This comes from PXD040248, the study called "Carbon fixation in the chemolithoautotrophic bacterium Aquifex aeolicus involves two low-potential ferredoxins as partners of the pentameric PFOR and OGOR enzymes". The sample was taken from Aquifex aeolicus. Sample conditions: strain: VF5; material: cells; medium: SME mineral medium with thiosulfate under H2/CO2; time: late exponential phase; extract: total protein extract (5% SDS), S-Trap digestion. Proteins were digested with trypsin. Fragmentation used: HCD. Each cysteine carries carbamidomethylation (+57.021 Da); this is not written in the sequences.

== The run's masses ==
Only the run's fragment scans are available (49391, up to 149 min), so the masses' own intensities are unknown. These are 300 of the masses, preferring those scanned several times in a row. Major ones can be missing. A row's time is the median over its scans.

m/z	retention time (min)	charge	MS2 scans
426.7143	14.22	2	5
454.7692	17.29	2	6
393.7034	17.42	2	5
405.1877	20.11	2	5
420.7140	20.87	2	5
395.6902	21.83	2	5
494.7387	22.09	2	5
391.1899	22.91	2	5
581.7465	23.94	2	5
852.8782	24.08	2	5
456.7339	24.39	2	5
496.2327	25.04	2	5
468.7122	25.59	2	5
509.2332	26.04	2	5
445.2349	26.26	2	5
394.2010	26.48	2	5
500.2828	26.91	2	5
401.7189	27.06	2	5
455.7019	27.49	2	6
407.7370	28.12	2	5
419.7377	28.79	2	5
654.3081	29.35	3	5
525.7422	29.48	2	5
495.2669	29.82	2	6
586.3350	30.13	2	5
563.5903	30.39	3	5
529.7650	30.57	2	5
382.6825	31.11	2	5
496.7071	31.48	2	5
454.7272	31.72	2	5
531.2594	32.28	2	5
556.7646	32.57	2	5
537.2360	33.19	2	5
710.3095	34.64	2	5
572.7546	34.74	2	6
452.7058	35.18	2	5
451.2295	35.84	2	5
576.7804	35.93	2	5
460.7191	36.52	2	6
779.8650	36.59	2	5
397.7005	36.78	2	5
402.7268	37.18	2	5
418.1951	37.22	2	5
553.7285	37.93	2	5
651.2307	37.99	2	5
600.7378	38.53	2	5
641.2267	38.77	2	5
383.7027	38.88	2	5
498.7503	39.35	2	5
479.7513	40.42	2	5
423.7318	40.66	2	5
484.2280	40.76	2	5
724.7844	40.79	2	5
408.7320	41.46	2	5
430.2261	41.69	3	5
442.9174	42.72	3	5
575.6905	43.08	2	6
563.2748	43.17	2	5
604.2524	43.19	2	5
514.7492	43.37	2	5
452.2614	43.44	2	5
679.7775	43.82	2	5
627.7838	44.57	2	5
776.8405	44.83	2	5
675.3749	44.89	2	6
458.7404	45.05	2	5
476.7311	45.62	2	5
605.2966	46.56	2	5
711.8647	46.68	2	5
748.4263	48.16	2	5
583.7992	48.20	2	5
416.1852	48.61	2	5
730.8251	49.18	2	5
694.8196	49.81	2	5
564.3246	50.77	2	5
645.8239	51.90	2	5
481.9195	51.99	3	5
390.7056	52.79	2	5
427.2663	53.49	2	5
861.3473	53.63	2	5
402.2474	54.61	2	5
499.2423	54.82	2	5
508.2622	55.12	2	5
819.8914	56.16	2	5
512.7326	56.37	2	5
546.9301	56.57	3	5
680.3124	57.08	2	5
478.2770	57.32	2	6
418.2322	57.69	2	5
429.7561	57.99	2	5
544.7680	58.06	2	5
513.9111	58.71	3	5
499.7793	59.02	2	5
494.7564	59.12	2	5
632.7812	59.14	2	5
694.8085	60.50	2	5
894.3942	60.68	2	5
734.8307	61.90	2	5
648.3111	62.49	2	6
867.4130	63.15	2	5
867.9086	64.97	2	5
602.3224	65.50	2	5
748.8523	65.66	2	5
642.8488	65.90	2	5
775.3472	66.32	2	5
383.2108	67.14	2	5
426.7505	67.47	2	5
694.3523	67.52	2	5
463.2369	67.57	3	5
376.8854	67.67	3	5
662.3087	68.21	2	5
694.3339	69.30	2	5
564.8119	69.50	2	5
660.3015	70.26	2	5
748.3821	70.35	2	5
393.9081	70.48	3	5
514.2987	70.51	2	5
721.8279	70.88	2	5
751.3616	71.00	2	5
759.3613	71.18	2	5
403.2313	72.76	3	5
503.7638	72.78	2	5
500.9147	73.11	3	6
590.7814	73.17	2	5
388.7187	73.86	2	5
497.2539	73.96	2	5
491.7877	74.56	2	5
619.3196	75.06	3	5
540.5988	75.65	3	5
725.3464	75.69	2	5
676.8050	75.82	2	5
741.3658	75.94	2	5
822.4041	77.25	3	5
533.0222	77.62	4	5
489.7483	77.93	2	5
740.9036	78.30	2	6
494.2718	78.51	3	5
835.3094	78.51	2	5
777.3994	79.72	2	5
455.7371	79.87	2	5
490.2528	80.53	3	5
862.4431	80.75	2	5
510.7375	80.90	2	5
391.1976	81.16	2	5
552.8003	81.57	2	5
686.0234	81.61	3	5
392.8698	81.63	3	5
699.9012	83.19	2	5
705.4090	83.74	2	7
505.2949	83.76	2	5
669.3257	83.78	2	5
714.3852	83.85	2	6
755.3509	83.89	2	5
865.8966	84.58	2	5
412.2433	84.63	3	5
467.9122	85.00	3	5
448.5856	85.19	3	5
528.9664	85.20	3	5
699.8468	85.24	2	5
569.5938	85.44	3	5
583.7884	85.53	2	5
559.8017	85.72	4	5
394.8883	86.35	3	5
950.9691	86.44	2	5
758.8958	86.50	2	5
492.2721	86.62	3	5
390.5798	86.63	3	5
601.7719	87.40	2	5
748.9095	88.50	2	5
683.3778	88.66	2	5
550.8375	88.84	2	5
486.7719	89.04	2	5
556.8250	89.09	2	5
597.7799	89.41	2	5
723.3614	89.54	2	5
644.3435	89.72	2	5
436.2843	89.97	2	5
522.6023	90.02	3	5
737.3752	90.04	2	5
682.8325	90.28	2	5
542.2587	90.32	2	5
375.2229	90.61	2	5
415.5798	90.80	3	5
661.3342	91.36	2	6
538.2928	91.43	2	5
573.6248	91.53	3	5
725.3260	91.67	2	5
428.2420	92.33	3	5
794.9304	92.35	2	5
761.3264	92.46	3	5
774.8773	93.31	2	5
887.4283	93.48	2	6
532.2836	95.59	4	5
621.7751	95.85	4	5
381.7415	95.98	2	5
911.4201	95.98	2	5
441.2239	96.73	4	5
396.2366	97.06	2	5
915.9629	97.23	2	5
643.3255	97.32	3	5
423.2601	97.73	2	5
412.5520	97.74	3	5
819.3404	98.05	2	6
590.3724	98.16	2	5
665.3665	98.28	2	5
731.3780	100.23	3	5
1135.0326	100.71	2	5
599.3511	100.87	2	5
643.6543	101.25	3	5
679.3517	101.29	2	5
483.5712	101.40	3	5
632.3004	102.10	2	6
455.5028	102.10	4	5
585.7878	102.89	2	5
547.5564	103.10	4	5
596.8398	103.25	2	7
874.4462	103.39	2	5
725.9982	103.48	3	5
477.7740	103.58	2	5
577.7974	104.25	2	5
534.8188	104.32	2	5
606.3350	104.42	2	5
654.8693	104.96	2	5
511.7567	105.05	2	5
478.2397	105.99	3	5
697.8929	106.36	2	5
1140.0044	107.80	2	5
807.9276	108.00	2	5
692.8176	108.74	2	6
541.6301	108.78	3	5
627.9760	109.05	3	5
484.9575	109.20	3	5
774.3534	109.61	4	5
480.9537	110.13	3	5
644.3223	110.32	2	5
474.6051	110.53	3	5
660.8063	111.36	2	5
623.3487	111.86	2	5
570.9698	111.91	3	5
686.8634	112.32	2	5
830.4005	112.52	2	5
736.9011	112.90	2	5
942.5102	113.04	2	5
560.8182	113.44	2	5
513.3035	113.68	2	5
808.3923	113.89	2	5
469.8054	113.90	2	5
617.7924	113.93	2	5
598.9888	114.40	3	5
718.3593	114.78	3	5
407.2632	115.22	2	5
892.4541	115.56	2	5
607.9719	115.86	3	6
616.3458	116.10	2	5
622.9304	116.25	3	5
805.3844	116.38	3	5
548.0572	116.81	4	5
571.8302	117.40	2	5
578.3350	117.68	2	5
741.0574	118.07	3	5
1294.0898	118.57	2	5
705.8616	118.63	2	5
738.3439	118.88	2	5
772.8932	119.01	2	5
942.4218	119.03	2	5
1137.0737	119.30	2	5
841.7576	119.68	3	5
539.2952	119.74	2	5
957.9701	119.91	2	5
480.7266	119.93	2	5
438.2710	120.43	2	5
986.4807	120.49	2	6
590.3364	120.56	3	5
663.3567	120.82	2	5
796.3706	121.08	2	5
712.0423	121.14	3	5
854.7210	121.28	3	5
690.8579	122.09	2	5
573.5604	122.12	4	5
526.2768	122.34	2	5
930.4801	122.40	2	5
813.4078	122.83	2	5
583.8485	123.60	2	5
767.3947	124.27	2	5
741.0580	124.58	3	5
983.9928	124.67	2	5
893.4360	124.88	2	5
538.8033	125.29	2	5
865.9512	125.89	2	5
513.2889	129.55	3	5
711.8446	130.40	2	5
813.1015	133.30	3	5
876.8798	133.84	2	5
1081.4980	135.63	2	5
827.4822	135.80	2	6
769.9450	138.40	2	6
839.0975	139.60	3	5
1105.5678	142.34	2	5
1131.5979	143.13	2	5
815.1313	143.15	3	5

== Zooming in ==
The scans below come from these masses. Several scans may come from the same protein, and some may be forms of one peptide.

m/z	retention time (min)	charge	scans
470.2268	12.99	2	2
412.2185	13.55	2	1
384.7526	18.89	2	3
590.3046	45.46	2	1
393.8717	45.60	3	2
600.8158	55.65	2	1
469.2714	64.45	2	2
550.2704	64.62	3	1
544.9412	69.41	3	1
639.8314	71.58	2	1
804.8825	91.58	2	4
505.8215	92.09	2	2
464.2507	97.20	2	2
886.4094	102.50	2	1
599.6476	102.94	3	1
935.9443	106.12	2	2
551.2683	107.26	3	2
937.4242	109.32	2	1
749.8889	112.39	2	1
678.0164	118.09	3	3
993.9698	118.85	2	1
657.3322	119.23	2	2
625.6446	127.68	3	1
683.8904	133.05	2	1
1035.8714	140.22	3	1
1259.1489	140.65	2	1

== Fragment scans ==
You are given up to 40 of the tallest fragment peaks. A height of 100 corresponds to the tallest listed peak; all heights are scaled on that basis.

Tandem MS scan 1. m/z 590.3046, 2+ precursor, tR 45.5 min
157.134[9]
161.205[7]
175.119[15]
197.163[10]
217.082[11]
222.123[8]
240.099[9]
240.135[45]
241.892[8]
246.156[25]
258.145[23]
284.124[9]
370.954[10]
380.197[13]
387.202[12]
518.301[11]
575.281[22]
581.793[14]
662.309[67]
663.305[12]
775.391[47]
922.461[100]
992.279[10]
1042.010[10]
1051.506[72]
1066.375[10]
Peptide call: KEFLSAEEAR (near certain)
From: Uncharacterized protein aq_2134 (aq_2134, O67892)
Assignments:
  175.12 y1
  246.16 y2
  575.28 y5
  662.31 y6
  775.39 y7
  922.46 y8
  1051.51 y9
  258.15 b2
  518.30 b4
  240.14 b2-H2O
  387.20 b3-H2O
  581.79 precursor-NH3++

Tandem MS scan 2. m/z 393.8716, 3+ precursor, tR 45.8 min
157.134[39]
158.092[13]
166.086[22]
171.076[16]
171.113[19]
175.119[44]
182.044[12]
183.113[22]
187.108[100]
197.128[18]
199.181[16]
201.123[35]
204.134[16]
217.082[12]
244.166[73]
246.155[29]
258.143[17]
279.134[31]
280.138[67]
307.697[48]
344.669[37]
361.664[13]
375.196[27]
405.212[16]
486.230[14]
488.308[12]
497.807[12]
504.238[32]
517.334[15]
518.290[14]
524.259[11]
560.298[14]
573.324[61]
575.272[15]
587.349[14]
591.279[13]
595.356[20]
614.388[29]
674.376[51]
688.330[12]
The same neutral mass as scan 1, in a different charge state and at about the same time. The peaks in common include scan 1's b2, b4, y1, y2 and y5.
Peptide call: KEFLSAEEAR (near certain)
From: Uncharacterized protein aq_2134 (aq_2134, O67892)
Assignments:
  175.12 y1
  246.16 y2
  375.20 y3
  504.24 y4
  575.27 y5
  258.14 b2
  405.21 b3
  518.29 b4
  158.09 y1-NH3
  486.23 y4-H2O
  279.13 y5-H2O++

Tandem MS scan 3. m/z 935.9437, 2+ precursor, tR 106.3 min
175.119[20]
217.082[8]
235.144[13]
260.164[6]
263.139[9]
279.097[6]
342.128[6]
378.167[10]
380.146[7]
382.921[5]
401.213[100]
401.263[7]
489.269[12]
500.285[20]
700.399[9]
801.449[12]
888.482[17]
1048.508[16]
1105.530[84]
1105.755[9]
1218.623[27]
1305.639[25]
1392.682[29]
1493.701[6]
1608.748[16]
Peptide call: VYDTSSLGCSTSLVPER (near certain)
From: Uncharacterized protein aq_2134 (aq_2134, O67892)
Assignments:
  175.12 y1
  401.21 y3
  500.29 y4
  700.40 y6
  801.45 y7
  888.48 y8
  1048.51 y9
  1105.53 y10
  1218.62 y11
  1305.64 y12
  1392.68 y13
  1493.70 y14
  1608.75 y15
  263.14 b2
  378.17 b3
  235.14 a2
  217.08 int. DT
  279.10 int. YD
  380.15 int. YDT

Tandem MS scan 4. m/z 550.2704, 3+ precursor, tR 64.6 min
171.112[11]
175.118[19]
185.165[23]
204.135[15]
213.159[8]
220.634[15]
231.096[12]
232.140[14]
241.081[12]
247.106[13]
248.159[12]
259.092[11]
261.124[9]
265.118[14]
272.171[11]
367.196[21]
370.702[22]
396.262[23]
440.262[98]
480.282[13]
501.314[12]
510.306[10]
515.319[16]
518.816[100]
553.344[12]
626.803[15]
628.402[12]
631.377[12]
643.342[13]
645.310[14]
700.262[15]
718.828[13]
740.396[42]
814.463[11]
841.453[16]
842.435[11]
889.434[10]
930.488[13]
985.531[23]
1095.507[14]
Peptide call: VLM[+15.9949]CEEEQITKPR (very likely)
From: CRISPR associated protein Cas6 C-terminal domain-containing protein (aq_173, O66560)
Assignments:
  175.12 y1
  272.17 y2
  501.31 y4
  645.31 y10++
  718.83 y11++
  213.16 b2
  185.17 a2
Probable second peptide in the scan: IGNGEIGPITK/2 at m/z 549.81, with b2 171.11, y2 248.16, y5 515.32, y6 628.40, y8 814.46, y10 985.53

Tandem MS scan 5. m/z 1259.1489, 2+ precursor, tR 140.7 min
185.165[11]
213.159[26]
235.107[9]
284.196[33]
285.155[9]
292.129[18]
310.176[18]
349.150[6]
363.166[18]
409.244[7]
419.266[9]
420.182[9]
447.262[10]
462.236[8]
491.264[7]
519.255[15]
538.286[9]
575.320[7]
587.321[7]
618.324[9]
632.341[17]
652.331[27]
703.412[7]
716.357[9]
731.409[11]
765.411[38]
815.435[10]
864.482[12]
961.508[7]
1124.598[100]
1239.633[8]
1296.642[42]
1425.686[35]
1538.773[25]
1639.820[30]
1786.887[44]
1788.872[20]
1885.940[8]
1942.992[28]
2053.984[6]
Peptide call: IVAYQGVFTLEGDPYVLNEVYK (near certain)
From: CRISPR associated protein Cas6 C-terminal domain-containing protein (aq_173, O66560)
Assignments:
  310.18 y2
  409.24 y3
  538.29 y4
  652.33 y5
  765.41 y6
  864.48 y7
  1124.60 y9
  1239.63 y10
  1296.64 y11
  1425.69 y12
  1538.77 y13
  1639.82 y14
  1786.89 y15
  1885.94 y16
  1942.99 y17
  213.16 b2
  284.20 b3
  447.26 b4
  575.32 b5
  632.34 b6
  731.41 b7
  961.51 b9-H2O
  185.17 a2
  419.27 a4
  703.41 a7
  235.11 int. AY
  285.16 int. QGV
  292.13 int. YQ
  349.15 int. YQG
  363.17 int. AYQ
  462.24 int. VAYQ
  587.32 int. PYVLN
  716.36 int. PYVLNE

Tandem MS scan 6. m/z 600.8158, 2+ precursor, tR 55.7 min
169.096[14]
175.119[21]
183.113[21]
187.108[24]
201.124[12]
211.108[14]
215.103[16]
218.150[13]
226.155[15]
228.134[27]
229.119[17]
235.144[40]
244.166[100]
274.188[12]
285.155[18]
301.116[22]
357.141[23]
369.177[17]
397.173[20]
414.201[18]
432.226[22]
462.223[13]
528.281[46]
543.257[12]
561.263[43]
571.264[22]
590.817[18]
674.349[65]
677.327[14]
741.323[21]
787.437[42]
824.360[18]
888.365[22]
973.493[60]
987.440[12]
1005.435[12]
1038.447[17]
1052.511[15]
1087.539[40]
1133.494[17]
Peptide call: INGEILENNGK (near certain)
From: CRISPR associated protein Cas6 C-terminal domain-containing protein (aq_173, O66560)
Assignments:
  432.23 y4
  561.26 y5
  674.35 y6
  787.44 y7
  973.49 y9
  1087.54 y10
  228.13 b2
  285.16 b3
  414.20 b4
  187.11 y2-NH3
  543.26 y5-H2O
  211.11 b2-NH3
  397.17 b4-NH3
  301.12 int. NGE

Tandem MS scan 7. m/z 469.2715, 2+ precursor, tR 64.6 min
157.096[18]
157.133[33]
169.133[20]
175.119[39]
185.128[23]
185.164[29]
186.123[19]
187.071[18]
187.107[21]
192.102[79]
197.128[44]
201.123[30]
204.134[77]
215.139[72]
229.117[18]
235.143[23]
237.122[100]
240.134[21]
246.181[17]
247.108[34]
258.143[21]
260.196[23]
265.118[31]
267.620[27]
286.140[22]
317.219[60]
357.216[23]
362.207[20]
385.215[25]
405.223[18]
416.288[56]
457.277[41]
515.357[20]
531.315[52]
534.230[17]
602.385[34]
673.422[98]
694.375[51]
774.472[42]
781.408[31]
Peptide call: YTASVVLGK (near certain)
From: DNA polymerase I (polA, O67779)
Assignments:
  204.13 y2
  317.22 y3
  416.29 y4
  515.36 y5
  602.39 y6
  673.42 y7
  774.47 y8
  265.12 b2
  186.12 y2-H2O
  187.11 y2-NH3
  247.11 b2-H2O
  237.12 a2
  240.13 int. ASV-H2O
  258.14 int. ASV
  357.22 int. ASVV

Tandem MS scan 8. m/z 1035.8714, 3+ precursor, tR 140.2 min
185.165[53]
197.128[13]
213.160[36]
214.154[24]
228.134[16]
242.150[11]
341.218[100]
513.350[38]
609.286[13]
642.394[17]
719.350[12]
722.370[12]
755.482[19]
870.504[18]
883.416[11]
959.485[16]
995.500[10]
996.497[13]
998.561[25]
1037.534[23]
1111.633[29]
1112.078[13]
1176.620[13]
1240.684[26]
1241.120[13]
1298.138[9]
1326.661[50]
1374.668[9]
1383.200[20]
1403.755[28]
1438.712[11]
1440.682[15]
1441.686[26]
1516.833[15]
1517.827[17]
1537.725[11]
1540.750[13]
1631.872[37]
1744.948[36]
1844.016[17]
Peptide call: LVQIGDEENTYVIDLYEIQDIEPLRK (near certain)
From: DNA polymerase I (polA, O67779)
Assignments:
  513.35 y4
  642.39 y5
  755.48 y6
  870.50 y7
  998.56 y8
  1111.63 y9
  1240.68 y10
  1403.76 y11
  1516.83 y12
  1631.87 y13
  1744.95 y14
  1844.02 y15
  1298.14 y21++
  1326.66 y22++
  1383.20 y23++
  213.16 b2
  341.22 b3
  1374.67 y23-NH3++
  1438.71 y24-NH3++
  185.17 a2
  214.15 int. QI-CO
  228.13 int. VQ
  242.15 int. QI
  1517.83 y12 13C

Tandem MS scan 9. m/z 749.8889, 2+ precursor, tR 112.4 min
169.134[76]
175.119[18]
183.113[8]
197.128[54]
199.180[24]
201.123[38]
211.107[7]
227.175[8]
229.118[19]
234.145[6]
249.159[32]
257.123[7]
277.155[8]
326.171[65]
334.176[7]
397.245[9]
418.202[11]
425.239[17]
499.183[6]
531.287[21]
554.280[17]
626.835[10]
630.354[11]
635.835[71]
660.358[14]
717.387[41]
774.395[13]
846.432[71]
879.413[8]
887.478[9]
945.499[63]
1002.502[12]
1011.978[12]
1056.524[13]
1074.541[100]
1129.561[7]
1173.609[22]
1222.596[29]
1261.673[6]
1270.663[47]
Peptide call: EVPVEVESVINER (near certain)
From: DNA polymerase I (polA, O67779)
Assignments:
  175.12 y1
  418.20 y3
  531.29 y4
  630.35 y5
  717.39 y6
  846.43 y7
  945.50 y8
  1074.54 y9
  1173.61 y10
  1270.66 y11
  635.84 y11++
  229.12 b2
  326.17 b3
  425.24 b4
  554.28 b5
  1056.52 y9-H2O
  626.84 y11-H2O++
  211.11 b2-H2O
  201.12 a2
  397.25 a4
  169.13 int. VP-CO
  197.13 int. VP
Probable second peptide in the scan: IYGYDINPESISK/2 at m/z 749.88, with y2 234.15, b2 277.16, b3 334.18, y6 660.36, y7 774.40, y8 887.48, y9 1002.50, y11 1222.60

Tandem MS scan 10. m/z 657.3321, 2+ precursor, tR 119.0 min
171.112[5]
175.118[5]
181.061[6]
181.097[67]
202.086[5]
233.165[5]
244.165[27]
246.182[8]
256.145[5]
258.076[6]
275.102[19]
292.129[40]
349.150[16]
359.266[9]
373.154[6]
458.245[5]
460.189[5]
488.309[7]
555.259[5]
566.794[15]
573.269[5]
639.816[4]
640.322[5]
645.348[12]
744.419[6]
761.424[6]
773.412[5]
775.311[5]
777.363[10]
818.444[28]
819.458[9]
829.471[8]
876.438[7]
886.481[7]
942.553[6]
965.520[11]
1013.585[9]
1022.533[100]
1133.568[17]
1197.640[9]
Peptide call: YQGFGCLELVK (near certain)
From: CRISPR associated protein Cas6 C-terminal domain-containing protein (aq_173, O66560)
Assignments:
  246.18 y2
  359.27 y3
  488.31 y4
  761.42 y6
  818.44 y7
  965.52 y8
  1022.53 y9
  292.13 b2
  349.15 b3
  1133.57 y10-NH3
  566.79 y10-H2O++
  275.10 b2-NH3
  460.19 int. GCLE

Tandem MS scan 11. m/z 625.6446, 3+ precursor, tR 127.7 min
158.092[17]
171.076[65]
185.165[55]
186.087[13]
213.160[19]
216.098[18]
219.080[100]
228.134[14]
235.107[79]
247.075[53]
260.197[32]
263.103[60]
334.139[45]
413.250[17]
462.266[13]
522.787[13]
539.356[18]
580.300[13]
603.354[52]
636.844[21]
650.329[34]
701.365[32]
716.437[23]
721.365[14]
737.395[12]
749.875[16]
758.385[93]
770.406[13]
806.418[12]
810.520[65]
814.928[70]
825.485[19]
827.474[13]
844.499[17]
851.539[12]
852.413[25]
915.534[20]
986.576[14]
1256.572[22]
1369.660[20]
Peptide call: DMLNELDAERGEELLK (near certain)
From: DNA polymerase I (polA, O67779)
Assignments:
  260.20 y2
  522.79 y9++
  580.30 y10++
  636.84 y11++
  701.37 y12++
  758.39 y13++
  814.93 y14++
  247.08 b2
  749.88 y13-NH3++
  806.42 y14-NH3++
  219.08 a2

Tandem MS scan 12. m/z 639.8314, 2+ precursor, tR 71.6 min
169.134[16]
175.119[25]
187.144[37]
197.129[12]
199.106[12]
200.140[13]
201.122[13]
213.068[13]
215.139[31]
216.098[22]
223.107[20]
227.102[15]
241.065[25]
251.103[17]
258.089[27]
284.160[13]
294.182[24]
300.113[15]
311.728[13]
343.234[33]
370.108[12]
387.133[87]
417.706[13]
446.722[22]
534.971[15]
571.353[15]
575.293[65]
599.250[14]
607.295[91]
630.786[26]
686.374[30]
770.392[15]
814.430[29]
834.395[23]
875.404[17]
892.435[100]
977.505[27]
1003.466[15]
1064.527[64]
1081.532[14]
Peptide call: LTSYQDVEPVK (near certain)
From: DNA polymerase I (polA, O67779)
Assignments:
  343.23 y3
  686.37 y6
  814.43 y7
  977.51 y8
  1064.53 y9
  215.14 b2
  197.13 b2-H2O
  284.16 b3-H2O
  187.14 a2

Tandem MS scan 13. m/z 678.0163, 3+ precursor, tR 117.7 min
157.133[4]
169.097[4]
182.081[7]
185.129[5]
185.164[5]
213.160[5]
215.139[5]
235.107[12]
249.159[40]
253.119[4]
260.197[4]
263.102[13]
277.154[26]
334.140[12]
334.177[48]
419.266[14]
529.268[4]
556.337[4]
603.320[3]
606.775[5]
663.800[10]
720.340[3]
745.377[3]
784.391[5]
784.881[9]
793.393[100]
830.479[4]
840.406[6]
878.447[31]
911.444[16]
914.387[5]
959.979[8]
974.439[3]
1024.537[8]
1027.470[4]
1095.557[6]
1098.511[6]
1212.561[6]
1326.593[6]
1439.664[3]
Peptide call: LYGIPSEDRAEEIANNIK (very likely)
From: Uncharacterized protein aq_2134 (aq_2134, O67892)
Assignments:
  260.20 y2
  793.39 y14++
  878.45 y16++
  959.98 y17++
  277.15 b2
  334.18 b3
  784.39 y14-H2O++
  784.88 y14-NH3++
  249.16 a2
  157.13 int. IA-CO
  185.13 int. IA

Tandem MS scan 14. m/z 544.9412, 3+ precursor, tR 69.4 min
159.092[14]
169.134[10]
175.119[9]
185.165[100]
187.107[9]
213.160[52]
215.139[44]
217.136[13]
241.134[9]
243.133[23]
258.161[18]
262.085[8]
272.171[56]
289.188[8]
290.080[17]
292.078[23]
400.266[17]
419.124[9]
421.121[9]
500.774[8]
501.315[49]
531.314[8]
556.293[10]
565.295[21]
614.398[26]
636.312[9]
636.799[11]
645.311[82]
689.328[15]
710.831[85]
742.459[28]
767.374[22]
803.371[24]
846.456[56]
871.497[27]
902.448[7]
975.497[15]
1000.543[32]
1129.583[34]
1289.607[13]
Compared with scan 4, the neutral mass is about 15.99 Da lighter. Shared peaks include scan 4's b2, y1, y2, y4 and y10++. Shifted by that mass, divided by the ion's charge: scan 4's y11++ to 710.83.
Peptide call: VLMCEEEQITKPR (near certain)
From: CRISPR associated protein Cas6 C-terminal domain-containing protein (aq_173, O66560)
Assignments:
  175.12 y1
  272.17 y2
  400.27 y3
  501.32 y4
  614.40 y5
  742.46 y6
  871.50 y7
  1000.54 y8
  500.77 y8++
  1129.58 y9
  565.30 y9++
  1289.61 y10
  645.31 y10++
  710.83 y11++
  767.37 y12++
  213.16 b2
  556.29 y9-H2O++
  636.80 y10-NH3++
  185.17 a2
  215.14 int. IT
  262.09 int. CE-CO
  290.08 int. CE
  292.08 int. MC
  419.12 int. CEE
  421.12 int. MCE

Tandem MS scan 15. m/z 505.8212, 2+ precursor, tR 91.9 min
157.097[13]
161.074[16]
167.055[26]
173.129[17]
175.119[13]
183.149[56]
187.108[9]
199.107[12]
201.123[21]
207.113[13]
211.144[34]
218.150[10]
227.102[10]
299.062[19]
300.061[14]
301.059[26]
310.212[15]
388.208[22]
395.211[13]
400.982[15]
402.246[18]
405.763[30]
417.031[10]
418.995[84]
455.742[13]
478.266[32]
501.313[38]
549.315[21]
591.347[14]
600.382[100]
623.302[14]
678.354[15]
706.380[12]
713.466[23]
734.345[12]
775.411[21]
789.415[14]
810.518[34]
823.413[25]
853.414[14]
Peptide call: LSPIVVINR (near certain)
From: CRISPR associated protein Cas6 C-terminal domain-containing protein (aq_173, O66560)
Assignments:
  175.12 y1
  402.25 y3
  501.31 y4
  600.38 y5
  713.47 y6
  810.52 y7
  405.76 y7++
  201.12 b2
  173.13 a2
  310.21 int. PIV

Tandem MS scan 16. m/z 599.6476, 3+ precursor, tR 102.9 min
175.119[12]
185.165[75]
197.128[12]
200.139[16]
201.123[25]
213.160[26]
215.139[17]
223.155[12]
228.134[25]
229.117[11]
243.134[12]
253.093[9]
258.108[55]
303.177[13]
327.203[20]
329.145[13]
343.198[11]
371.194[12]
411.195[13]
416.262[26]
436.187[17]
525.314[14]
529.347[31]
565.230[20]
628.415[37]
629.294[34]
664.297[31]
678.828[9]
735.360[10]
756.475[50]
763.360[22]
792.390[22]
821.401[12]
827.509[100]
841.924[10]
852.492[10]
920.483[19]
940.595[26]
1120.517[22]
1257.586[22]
Peptide call: LVNLVHDEIVVECEK isolated at M+1 (near certain)
From: DNA polymerase I (polA, O67779)
Assignments:
  436.19 y3
  565.23 y4
  664.30 y5
  763.36 y6
  1120.52 y9
  1257.59 y10
  629.29 y10++
  678.83 y11++
  792.39 y13++
  841.92 y14++
  213.16 b2
  327.20 b3
  920.48 b8
  185.17 a2

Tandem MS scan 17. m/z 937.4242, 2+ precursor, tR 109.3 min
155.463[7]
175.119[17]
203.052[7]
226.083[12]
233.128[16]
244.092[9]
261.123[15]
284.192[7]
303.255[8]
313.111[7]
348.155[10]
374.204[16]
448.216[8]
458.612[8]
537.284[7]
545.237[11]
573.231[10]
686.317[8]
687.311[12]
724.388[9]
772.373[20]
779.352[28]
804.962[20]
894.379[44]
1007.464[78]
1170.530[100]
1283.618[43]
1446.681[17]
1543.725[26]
Peptide call: ENSPYLYLDTETTGDR (near certain)
From: DNA polymerase I (polA, O67779)
Assignments:
  175.12 y1
  448.22 y4
  779.35 y7
  894.38 y8
  1007.46 y9
  1170.53 y10
  1283.62 y11
  1446.68 y12
  1543.73 y13
  772.37 y13++
  244.09 b2
  226.08 b2-H2O
  313.11 b3-H2O
  573.23 b5-H2O
  686.32 b6-H2O
  233.13 int. PY-CO
  261.12 int. PY
  348.16 int. SPY

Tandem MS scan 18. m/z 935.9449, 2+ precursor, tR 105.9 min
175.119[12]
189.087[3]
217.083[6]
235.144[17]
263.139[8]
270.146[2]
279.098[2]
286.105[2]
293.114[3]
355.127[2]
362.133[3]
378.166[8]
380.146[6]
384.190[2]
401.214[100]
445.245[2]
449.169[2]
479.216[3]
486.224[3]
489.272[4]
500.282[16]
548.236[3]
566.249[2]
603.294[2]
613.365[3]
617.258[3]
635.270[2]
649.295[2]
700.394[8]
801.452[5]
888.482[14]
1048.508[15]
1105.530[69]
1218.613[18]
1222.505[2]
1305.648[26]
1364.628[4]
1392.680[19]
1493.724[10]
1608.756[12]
The same precursor as scan 3 and at about the same time. Shared peaks include that scan's y8, y9, y10, y11, y12, y13, y14 and y15.
Peptide call: VYDTSSLGCSTSLVPER (near certain)
From: Uncharacterized protein aq_2134 (aq_2134, O67892)
Assignments:
  175.12 y1
  401.21 y3
  500.28 y4
  613.37 y5
  700.39 y6
  801.45 y7
  888.48 y8
  1048.51 y9
  1105.53 y10
  1218.61 y11
  1305.65 y12
  1392.68 y13
  1493.72 y14
  1608.76 y15
  263.14 b2
  378.17 b3
  479.22 b4
  566.25 b5
  384.19 y3-NH3
  548.24 b5-H2O
  635.27 b6-H2O
  235.14 a2
  189.09 int. TS
  217.08 int. DT
  279.10 int. YD
  362.13 int. YDT-H2O
  380.15 int. YDT

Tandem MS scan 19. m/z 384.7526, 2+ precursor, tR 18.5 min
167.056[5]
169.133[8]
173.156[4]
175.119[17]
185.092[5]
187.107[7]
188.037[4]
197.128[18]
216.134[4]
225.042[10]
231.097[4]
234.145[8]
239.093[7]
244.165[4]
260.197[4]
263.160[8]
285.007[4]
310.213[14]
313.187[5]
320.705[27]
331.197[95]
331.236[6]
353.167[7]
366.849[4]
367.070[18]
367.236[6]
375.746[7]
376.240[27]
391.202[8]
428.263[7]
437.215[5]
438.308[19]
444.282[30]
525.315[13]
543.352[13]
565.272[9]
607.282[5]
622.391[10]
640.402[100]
Peptide call: KPVLPSK (near certain)
From: CRISPR associated protein Cas6 C-terminal domain-containing protein (aq_173, O66560)
Assignments:
  234.15 y2
  331.20 y3
  444.28 y4
  543.35 y5
  640.40 y6
  320.71 y6++
  438.31 b4
  622.39 b6
  216.13 y2-H2O
  313.19 y3-H2O
  375.75 precursor-H2O++
  376.24 precursor-NH3++
  169.13 int. PV-CO
  185.09 int. PS
  197.13 int. PV
  310.21 int. PVL

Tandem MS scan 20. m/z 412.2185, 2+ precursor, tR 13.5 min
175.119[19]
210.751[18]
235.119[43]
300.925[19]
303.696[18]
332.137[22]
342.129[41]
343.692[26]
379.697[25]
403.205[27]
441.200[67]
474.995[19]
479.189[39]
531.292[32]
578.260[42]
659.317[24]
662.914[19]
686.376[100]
Peptide call: unidentified

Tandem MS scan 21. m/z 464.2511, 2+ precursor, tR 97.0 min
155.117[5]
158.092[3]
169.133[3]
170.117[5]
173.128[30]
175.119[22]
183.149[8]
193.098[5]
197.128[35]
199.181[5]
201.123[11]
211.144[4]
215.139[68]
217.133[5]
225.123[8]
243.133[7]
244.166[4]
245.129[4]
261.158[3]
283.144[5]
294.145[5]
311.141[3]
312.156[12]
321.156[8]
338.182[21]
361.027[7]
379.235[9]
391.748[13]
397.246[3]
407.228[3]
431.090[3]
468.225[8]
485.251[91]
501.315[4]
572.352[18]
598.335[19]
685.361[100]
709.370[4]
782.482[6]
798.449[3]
Peptide call: EISIFYR (near certain)
From: CRISPR associated protein Cas6 C-terminal domain-containing protein (aq_173, O66560)
Assignments:
  175.12 y1
  338.18 y2
  485.25 y3
  598.34 y4
  685.36 y5
  798.45 y6
  243.13 b2
  158.09 y1-NH3
  321.16 y2-NH3
  468.23 y3-NH3
  225.12 b2-H2O
  312.16 b3-H2O
  215.14 a2
  173.13 int. IS-CO
  201.12 int. IS
  261.16 int. IF
  283.14 int. FY-CO
  311.14 int. FY

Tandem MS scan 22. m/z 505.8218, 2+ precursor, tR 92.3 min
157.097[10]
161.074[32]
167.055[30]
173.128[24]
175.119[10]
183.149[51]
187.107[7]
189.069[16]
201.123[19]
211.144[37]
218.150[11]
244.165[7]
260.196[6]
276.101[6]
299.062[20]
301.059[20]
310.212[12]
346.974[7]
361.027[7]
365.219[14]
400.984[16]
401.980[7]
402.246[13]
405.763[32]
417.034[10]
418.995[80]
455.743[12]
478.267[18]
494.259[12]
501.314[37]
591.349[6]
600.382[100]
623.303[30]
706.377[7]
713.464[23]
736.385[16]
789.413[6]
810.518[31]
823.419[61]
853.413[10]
Same precursor as scan 15 and at about the same time. Shared peaks include that scan's b2, y1, y3, y4, y5, y6, y7 and y7++.
Peptide call: LSPIVVINR (near certain)
From: CRISPR associated protein Cas6 C-terminal domain-containing protein (aq_173, O66560)
Assignments:
  175.12 y1
  402.25 y3
  501.31 y4
  600.38 y5
  713.46 y6
  810.52 y7
  405.76 y7++
  201.12 b2
  173.13 a2
  310.21 int. PIV

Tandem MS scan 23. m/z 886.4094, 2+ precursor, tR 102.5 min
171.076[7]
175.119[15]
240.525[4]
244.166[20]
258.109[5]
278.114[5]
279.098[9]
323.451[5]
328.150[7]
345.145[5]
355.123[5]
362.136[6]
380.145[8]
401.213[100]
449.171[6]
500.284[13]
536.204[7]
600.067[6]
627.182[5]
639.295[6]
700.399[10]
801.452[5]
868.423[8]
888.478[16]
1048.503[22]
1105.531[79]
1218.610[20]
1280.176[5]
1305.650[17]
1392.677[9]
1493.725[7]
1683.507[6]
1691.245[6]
Against scan 3, this peptide measures about 99.07 Da lighter. Recurring here: scan 3's y7, y8, y9, y10, y11, y12, y13 and y14. Shifted by that mass: that scan's b3 to 279.10 (b2 here).
Peptide call: YDTSSLGCSTSLVPER (near certain)
From: Uncharacterized protein aq_2134 (aq_2134, O67892)
Assignments:
  175.12 y1
  401.21 y3
  500.28 y4
  700.40 y6
  801.45 y7
  888.48 y8
  1048.50 y9
  1105.53 y10
  1218.61 y11
  1305.65 y12
  1392.68 y13
  1493.73 y14
  279.10 b2
  380.15 b3
  362.14 b3-H2O
  449.17 b4-H2O
  536.20 b5-H2O

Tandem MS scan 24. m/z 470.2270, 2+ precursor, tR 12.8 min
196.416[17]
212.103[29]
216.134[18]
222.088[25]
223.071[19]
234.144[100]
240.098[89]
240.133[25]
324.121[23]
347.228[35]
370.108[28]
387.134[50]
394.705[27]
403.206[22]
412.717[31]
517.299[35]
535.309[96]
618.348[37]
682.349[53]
Peptide call: EQM[+15.9949]STLSK (near certain)
From: Uncharacterized protein aq_2134 (aq_2134, O67892)
Assignments:
  234.14 y2
  347.23 y3
  535.31 y5
  682.35 y6
  216.13 y2-H2O
  517.30 y5-H2O
  618.35 y6-CH4SO
  240.10 b2-H2O
  387.13 b3-H2O

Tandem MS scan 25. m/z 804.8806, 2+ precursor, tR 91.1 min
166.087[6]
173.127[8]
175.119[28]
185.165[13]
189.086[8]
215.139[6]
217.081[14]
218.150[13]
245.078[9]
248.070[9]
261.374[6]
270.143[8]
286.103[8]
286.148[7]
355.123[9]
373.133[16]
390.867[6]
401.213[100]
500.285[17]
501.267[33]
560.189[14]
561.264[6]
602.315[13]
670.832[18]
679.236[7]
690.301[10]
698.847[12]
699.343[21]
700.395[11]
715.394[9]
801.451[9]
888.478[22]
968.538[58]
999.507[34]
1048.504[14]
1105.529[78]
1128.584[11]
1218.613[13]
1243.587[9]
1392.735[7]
Compared with scan 23, the neutral mass is about 163.06 Da lighter. Shared peaks include scan 23's y3, y4, y6, y7, y8, y9, y10 and y11. Moved by the same mass: scan 23's b3 to 217.08 (b2 here).
Peptide call: DTSSLGCSTSLVPER (near certain)
From: Uncharacterized protein aq_2134 (aq_2134, O67892)
Assignments:
  175.12 y1
  401.21 y3
  500.29 y4
  700.40 y6
  801.45 y7
  888.48 y8
  1048.50 y9
  1105.53 y10
  1218.61 y11
  217.08 b2
  286.15 y2-H2O
  286.10 b3-H2O
  373.13 b4-H2O
  189.09 a2
  248.07 int. CS

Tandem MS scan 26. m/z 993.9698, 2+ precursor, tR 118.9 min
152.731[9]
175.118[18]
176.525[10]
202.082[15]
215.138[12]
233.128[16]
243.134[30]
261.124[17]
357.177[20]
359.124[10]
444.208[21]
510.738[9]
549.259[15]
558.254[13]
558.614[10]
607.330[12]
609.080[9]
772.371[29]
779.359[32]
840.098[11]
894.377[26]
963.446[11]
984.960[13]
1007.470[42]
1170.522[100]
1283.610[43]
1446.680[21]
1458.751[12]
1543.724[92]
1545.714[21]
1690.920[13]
Against scan 17, the neutral mass is about 113.09 Da heavier. Recurring here: scan 17's y7, y8, y9, y10, y11, y12, y13 and y13++. Shifted by that mass: that scan's b2 to 357.18 (b3 here).
Peptide call: LENSPYLYLDTETTGDR (near certain)
From: DNA polymerase I (polA, O67779)
Assignments:
  175.12 y1
  549.26 y5
  779.36 y7
  894.38 y8
  1007.47 y9
  1170.52 y10
  1283.61 y11
  1446.68 y12
  1543.72 y13
  772.37 y13++
  243.13 b2
  357.18 b3
  444.21 b4
  963.45 b8-NH3
  215.14 a2
  984.96 precursor-H2O++
  202.08 int. NS
  233.13 int. PY-CO
  261.12 int. PY

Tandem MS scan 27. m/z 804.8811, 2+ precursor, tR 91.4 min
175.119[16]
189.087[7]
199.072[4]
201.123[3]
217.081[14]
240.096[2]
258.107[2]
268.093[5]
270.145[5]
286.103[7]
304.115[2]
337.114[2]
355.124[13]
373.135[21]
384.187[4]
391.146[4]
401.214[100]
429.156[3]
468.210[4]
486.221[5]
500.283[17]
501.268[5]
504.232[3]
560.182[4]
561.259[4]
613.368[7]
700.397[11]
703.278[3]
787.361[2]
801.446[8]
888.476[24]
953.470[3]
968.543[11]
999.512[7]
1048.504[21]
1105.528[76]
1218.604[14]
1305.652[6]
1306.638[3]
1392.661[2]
Same precursor as scan 25 and at about the same time. Recurring here: scan 25's y3, y4, y6, y7, y8, y9, y10 and y11.
Peptide call: DTSSLGCSTSLVPER (near certain)
From: Uncharacterized protein aq_2134 (aq_2134, O67892)
Assignments:
  175.12 y1
  401.21 y3
  500.28 y4
  613.37 y5
  700.40 y6
  801.45 y7
  888.48 y8
  1048.50 y9
  1105.53 y10
  1218.60 y11
  1305.65 y12
  1392.66 y13
  217.08 b2
  304.12 b3
  391.15 b4
  504.23 b5
  384.19 y3-NH3
  199.07 b2-H2O
  286.10 b3-H2O
  373.14 b4-H2O
  486.22 b5-H2O
  703.28 b7-H2O
  189.09 a2
  201.12 int. SL

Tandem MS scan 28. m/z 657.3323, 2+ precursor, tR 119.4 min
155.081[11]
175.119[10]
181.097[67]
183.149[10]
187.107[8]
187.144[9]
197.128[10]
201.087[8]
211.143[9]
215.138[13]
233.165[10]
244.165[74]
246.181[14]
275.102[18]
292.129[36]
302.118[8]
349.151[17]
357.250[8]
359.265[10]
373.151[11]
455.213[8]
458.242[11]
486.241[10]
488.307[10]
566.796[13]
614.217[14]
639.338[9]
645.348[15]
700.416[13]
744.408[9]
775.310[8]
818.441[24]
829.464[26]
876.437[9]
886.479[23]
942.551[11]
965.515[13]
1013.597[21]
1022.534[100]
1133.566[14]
Same precursor as scan 10 and at about the same time. The peaks in common include scan 10's b2, b3, y2, y3, y4, y7, y8 and y9.
Peptide call: YQGFGCLELVK (near certain)
From: CRISPR associated protein Cas6 C-terminal domain-containing protein (aq_173, O66560)
Assignments:
  246.18 y2
  359.27 y3
  488.31 y4
  818.44 y7
  965.52 y8
  1022.53 y9
  292.13 b2
  349.15 b3
  1133.57 y10-NH3
  566.80 y10-H2O++
  275.10 b2-NH3

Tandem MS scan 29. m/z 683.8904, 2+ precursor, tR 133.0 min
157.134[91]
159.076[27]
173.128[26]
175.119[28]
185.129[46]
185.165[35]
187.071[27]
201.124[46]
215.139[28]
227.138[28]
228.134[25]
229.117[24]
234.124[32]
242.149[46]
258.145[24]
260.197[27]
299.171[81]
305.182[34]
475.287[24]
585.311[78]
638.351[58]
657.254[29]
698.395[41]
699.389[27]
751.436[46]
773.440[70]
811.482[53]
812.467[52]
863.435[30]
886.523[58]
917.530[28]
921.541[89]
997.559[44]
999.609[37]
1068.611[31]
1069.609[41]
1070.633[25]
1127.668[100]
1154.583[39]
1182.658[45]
Peptide call: AINFGLIYGISAK (near certain)
From: DNA polymerase I (polA, O67779)
Assignments:
  305.18 y3
  475.29 y5
  638.35 y6
  751.44 y7
  921.54 y9
  1068.61 y10
  1182.66 y11
  185.13 b2
  299.17 b3
  201.12 y2-NH3
  157.13 a2
  258.15 int. GIS
  1069.61 y10 13C

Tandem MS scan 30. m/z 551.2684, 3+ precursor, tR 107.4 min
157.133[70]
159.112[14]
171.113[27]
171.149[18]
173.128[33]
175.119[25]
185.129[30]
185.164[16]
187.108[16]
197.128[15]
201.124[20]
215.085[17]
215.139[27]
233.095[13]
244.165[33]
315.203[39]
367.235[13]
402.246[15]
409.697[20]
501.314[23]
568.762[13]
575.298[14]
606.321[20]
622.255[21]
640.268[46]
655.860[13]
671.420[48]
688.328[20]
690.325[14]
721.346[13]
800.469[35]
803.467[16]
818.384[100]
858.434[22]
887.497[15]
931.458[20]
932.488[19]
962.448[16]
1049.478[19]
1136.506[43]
Peptide call: AIMTVSSGSPDFFHR (near certain)
From: CRISPR associated protein Cas6 C-terminal domain-containing protein (aq_173, O66560)
Assignments:
  175.12 y1
  606.32 y4
  721.35 y5
  818.38 y6
  409.70 y6++
  962.45 y8
  1049.48 y9
  1136.51 y10
  568.76 y10++
  185.13 b2
  931.46 b10
  157.13 a2

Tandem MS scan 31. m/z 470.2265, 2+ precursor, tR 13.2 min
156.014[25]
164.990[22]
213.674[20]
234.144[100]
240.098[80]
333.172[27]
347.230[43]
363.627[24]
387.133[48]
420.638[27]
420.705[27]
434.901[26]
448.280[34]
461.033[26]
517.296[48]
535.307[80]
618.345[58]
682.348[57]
The same precursor as scan 24 and at about the same time. The peaks in common include that scan's y2, y3, y5 and y6.
Peptide call: EQM[+15.9949]STLSK (near certain)
From: Uncharacterized protein aq_2134 (aq_2134, O67892)
Assignments:
  234.14 y2
  347.23 y3
  448.28 y4
  535.31 y5
  682.35 y6
  517.30 y5-H2O
  618.35 y6-CH4SO
  240.10 b2-H2O
  387.13 b3-H2O

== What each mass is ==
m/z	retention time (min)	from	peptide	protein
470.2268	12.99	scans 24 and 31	EQM[+15.9949]STLSK	aq_2134
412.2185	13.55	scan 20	unknown	-
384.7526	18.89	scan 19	KPVLPSK	CRISPR associated protein Cas6 C-terminal domain-containing protein (O66560)
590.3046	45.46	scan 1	KEFLSAEEAR	aq_2134
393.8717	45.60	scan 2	KEFLSAEEAR	aq_2134
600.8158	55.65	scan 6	INGEILENNGK	CRISPR associated protein Cas6 C-terminal domain-containing protein (O66560)
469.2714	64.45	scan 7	YTASVVLGK	polA
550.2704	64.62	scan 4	VLM[+15.9949]CEEEQITKPR	CRISPR associated protein Cas6 C-terminal domain-containing protein (O66560)
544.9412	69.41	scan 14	VLMCEEEQITKPR	CRISPR associated protein Cas6 C-terminal domain-containing protein (O66560)
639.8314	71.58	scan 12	LTSYQDVEPVK	polA
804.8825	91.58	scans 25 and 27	DTSSLGCSTSLVPER	aq_2134
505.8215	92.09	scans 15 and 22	LSPIVVINR	CRISPR associated protein Cas6 C-terminal domain-containing protein (O66560)
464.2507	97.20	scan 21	EISIFYR	CRISPR associated protein Cas6 C-terminal domain-containing protein (O66560)
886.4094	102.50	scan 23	YDTSSLGCSTSLVPER	aq_2134
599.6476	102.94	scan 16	LVNLVHDEIVVECEK isolated at M+1	polA
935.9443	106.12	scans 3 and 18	VYDTSSLGCSTSLVPER	aq_2134
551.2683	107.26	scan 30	AIMTVSSGSPDFFHR	CRISPR associated protein Cas6 C-terminal domain-containing protein (O66560)
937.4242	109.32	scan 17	ENSPYLYLDTETTGDR	polA
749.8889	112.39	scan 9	EVPVEVESVINER	polA
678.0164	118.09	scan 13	LYGIPSEDRAEEIANNIK	aq_2134
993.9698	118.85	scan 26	LENSPYLYLDTETTGDR	polA
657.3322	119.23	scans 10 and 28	YQGFGCLELVK	CRISPR associated protein Cas6 C-terminal domain-containing protein (O66560)
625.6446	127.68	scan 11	DMLNELDAERGEELLK	polA
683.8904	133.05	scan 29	AINFGLIYGISAK	polA
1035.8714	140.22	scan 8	LVQIGDEENTYVIDLYEIQDIEPLRK	polA
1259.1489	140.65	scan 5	IVAYQGVFTLEGDPYVLNEVYK	CRISPR associated protein Cas6 C-terminal domain-containing protein (O66560)

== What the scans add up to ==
- Scans 1, 2, 3, 13, 18, 23, 24, 25, 27 and 31: 6 peptides of Uncharacterized protein aq_2134 (aq_2134, O67892). These scans cover residues 12-29, 43-52, 67-74 and 92-108 of its 123 residues.
- Scans 4, 5, 6, 10, 14, 15, 19, 21, 22, 28 and 30: 8 peptides of CRISPR associated protein Cas6 C-terminal domain-containing protein (aq_173, O66560). These scans cover residues 12-18, 60-85, 110-122, 128-136, 139-145, 206-227 and 235-245 of its 247 residues.
- Scans 7, 8, 9, 11, 12, 16, 17, 26 and 29: 9 peptides of DNA polymerase I (polA, O67779). These scans cover residues 19-35, 38-63, 159-174, 272-282, 384-392, 407-419, 520-534 and 558-570 of its 574 residues.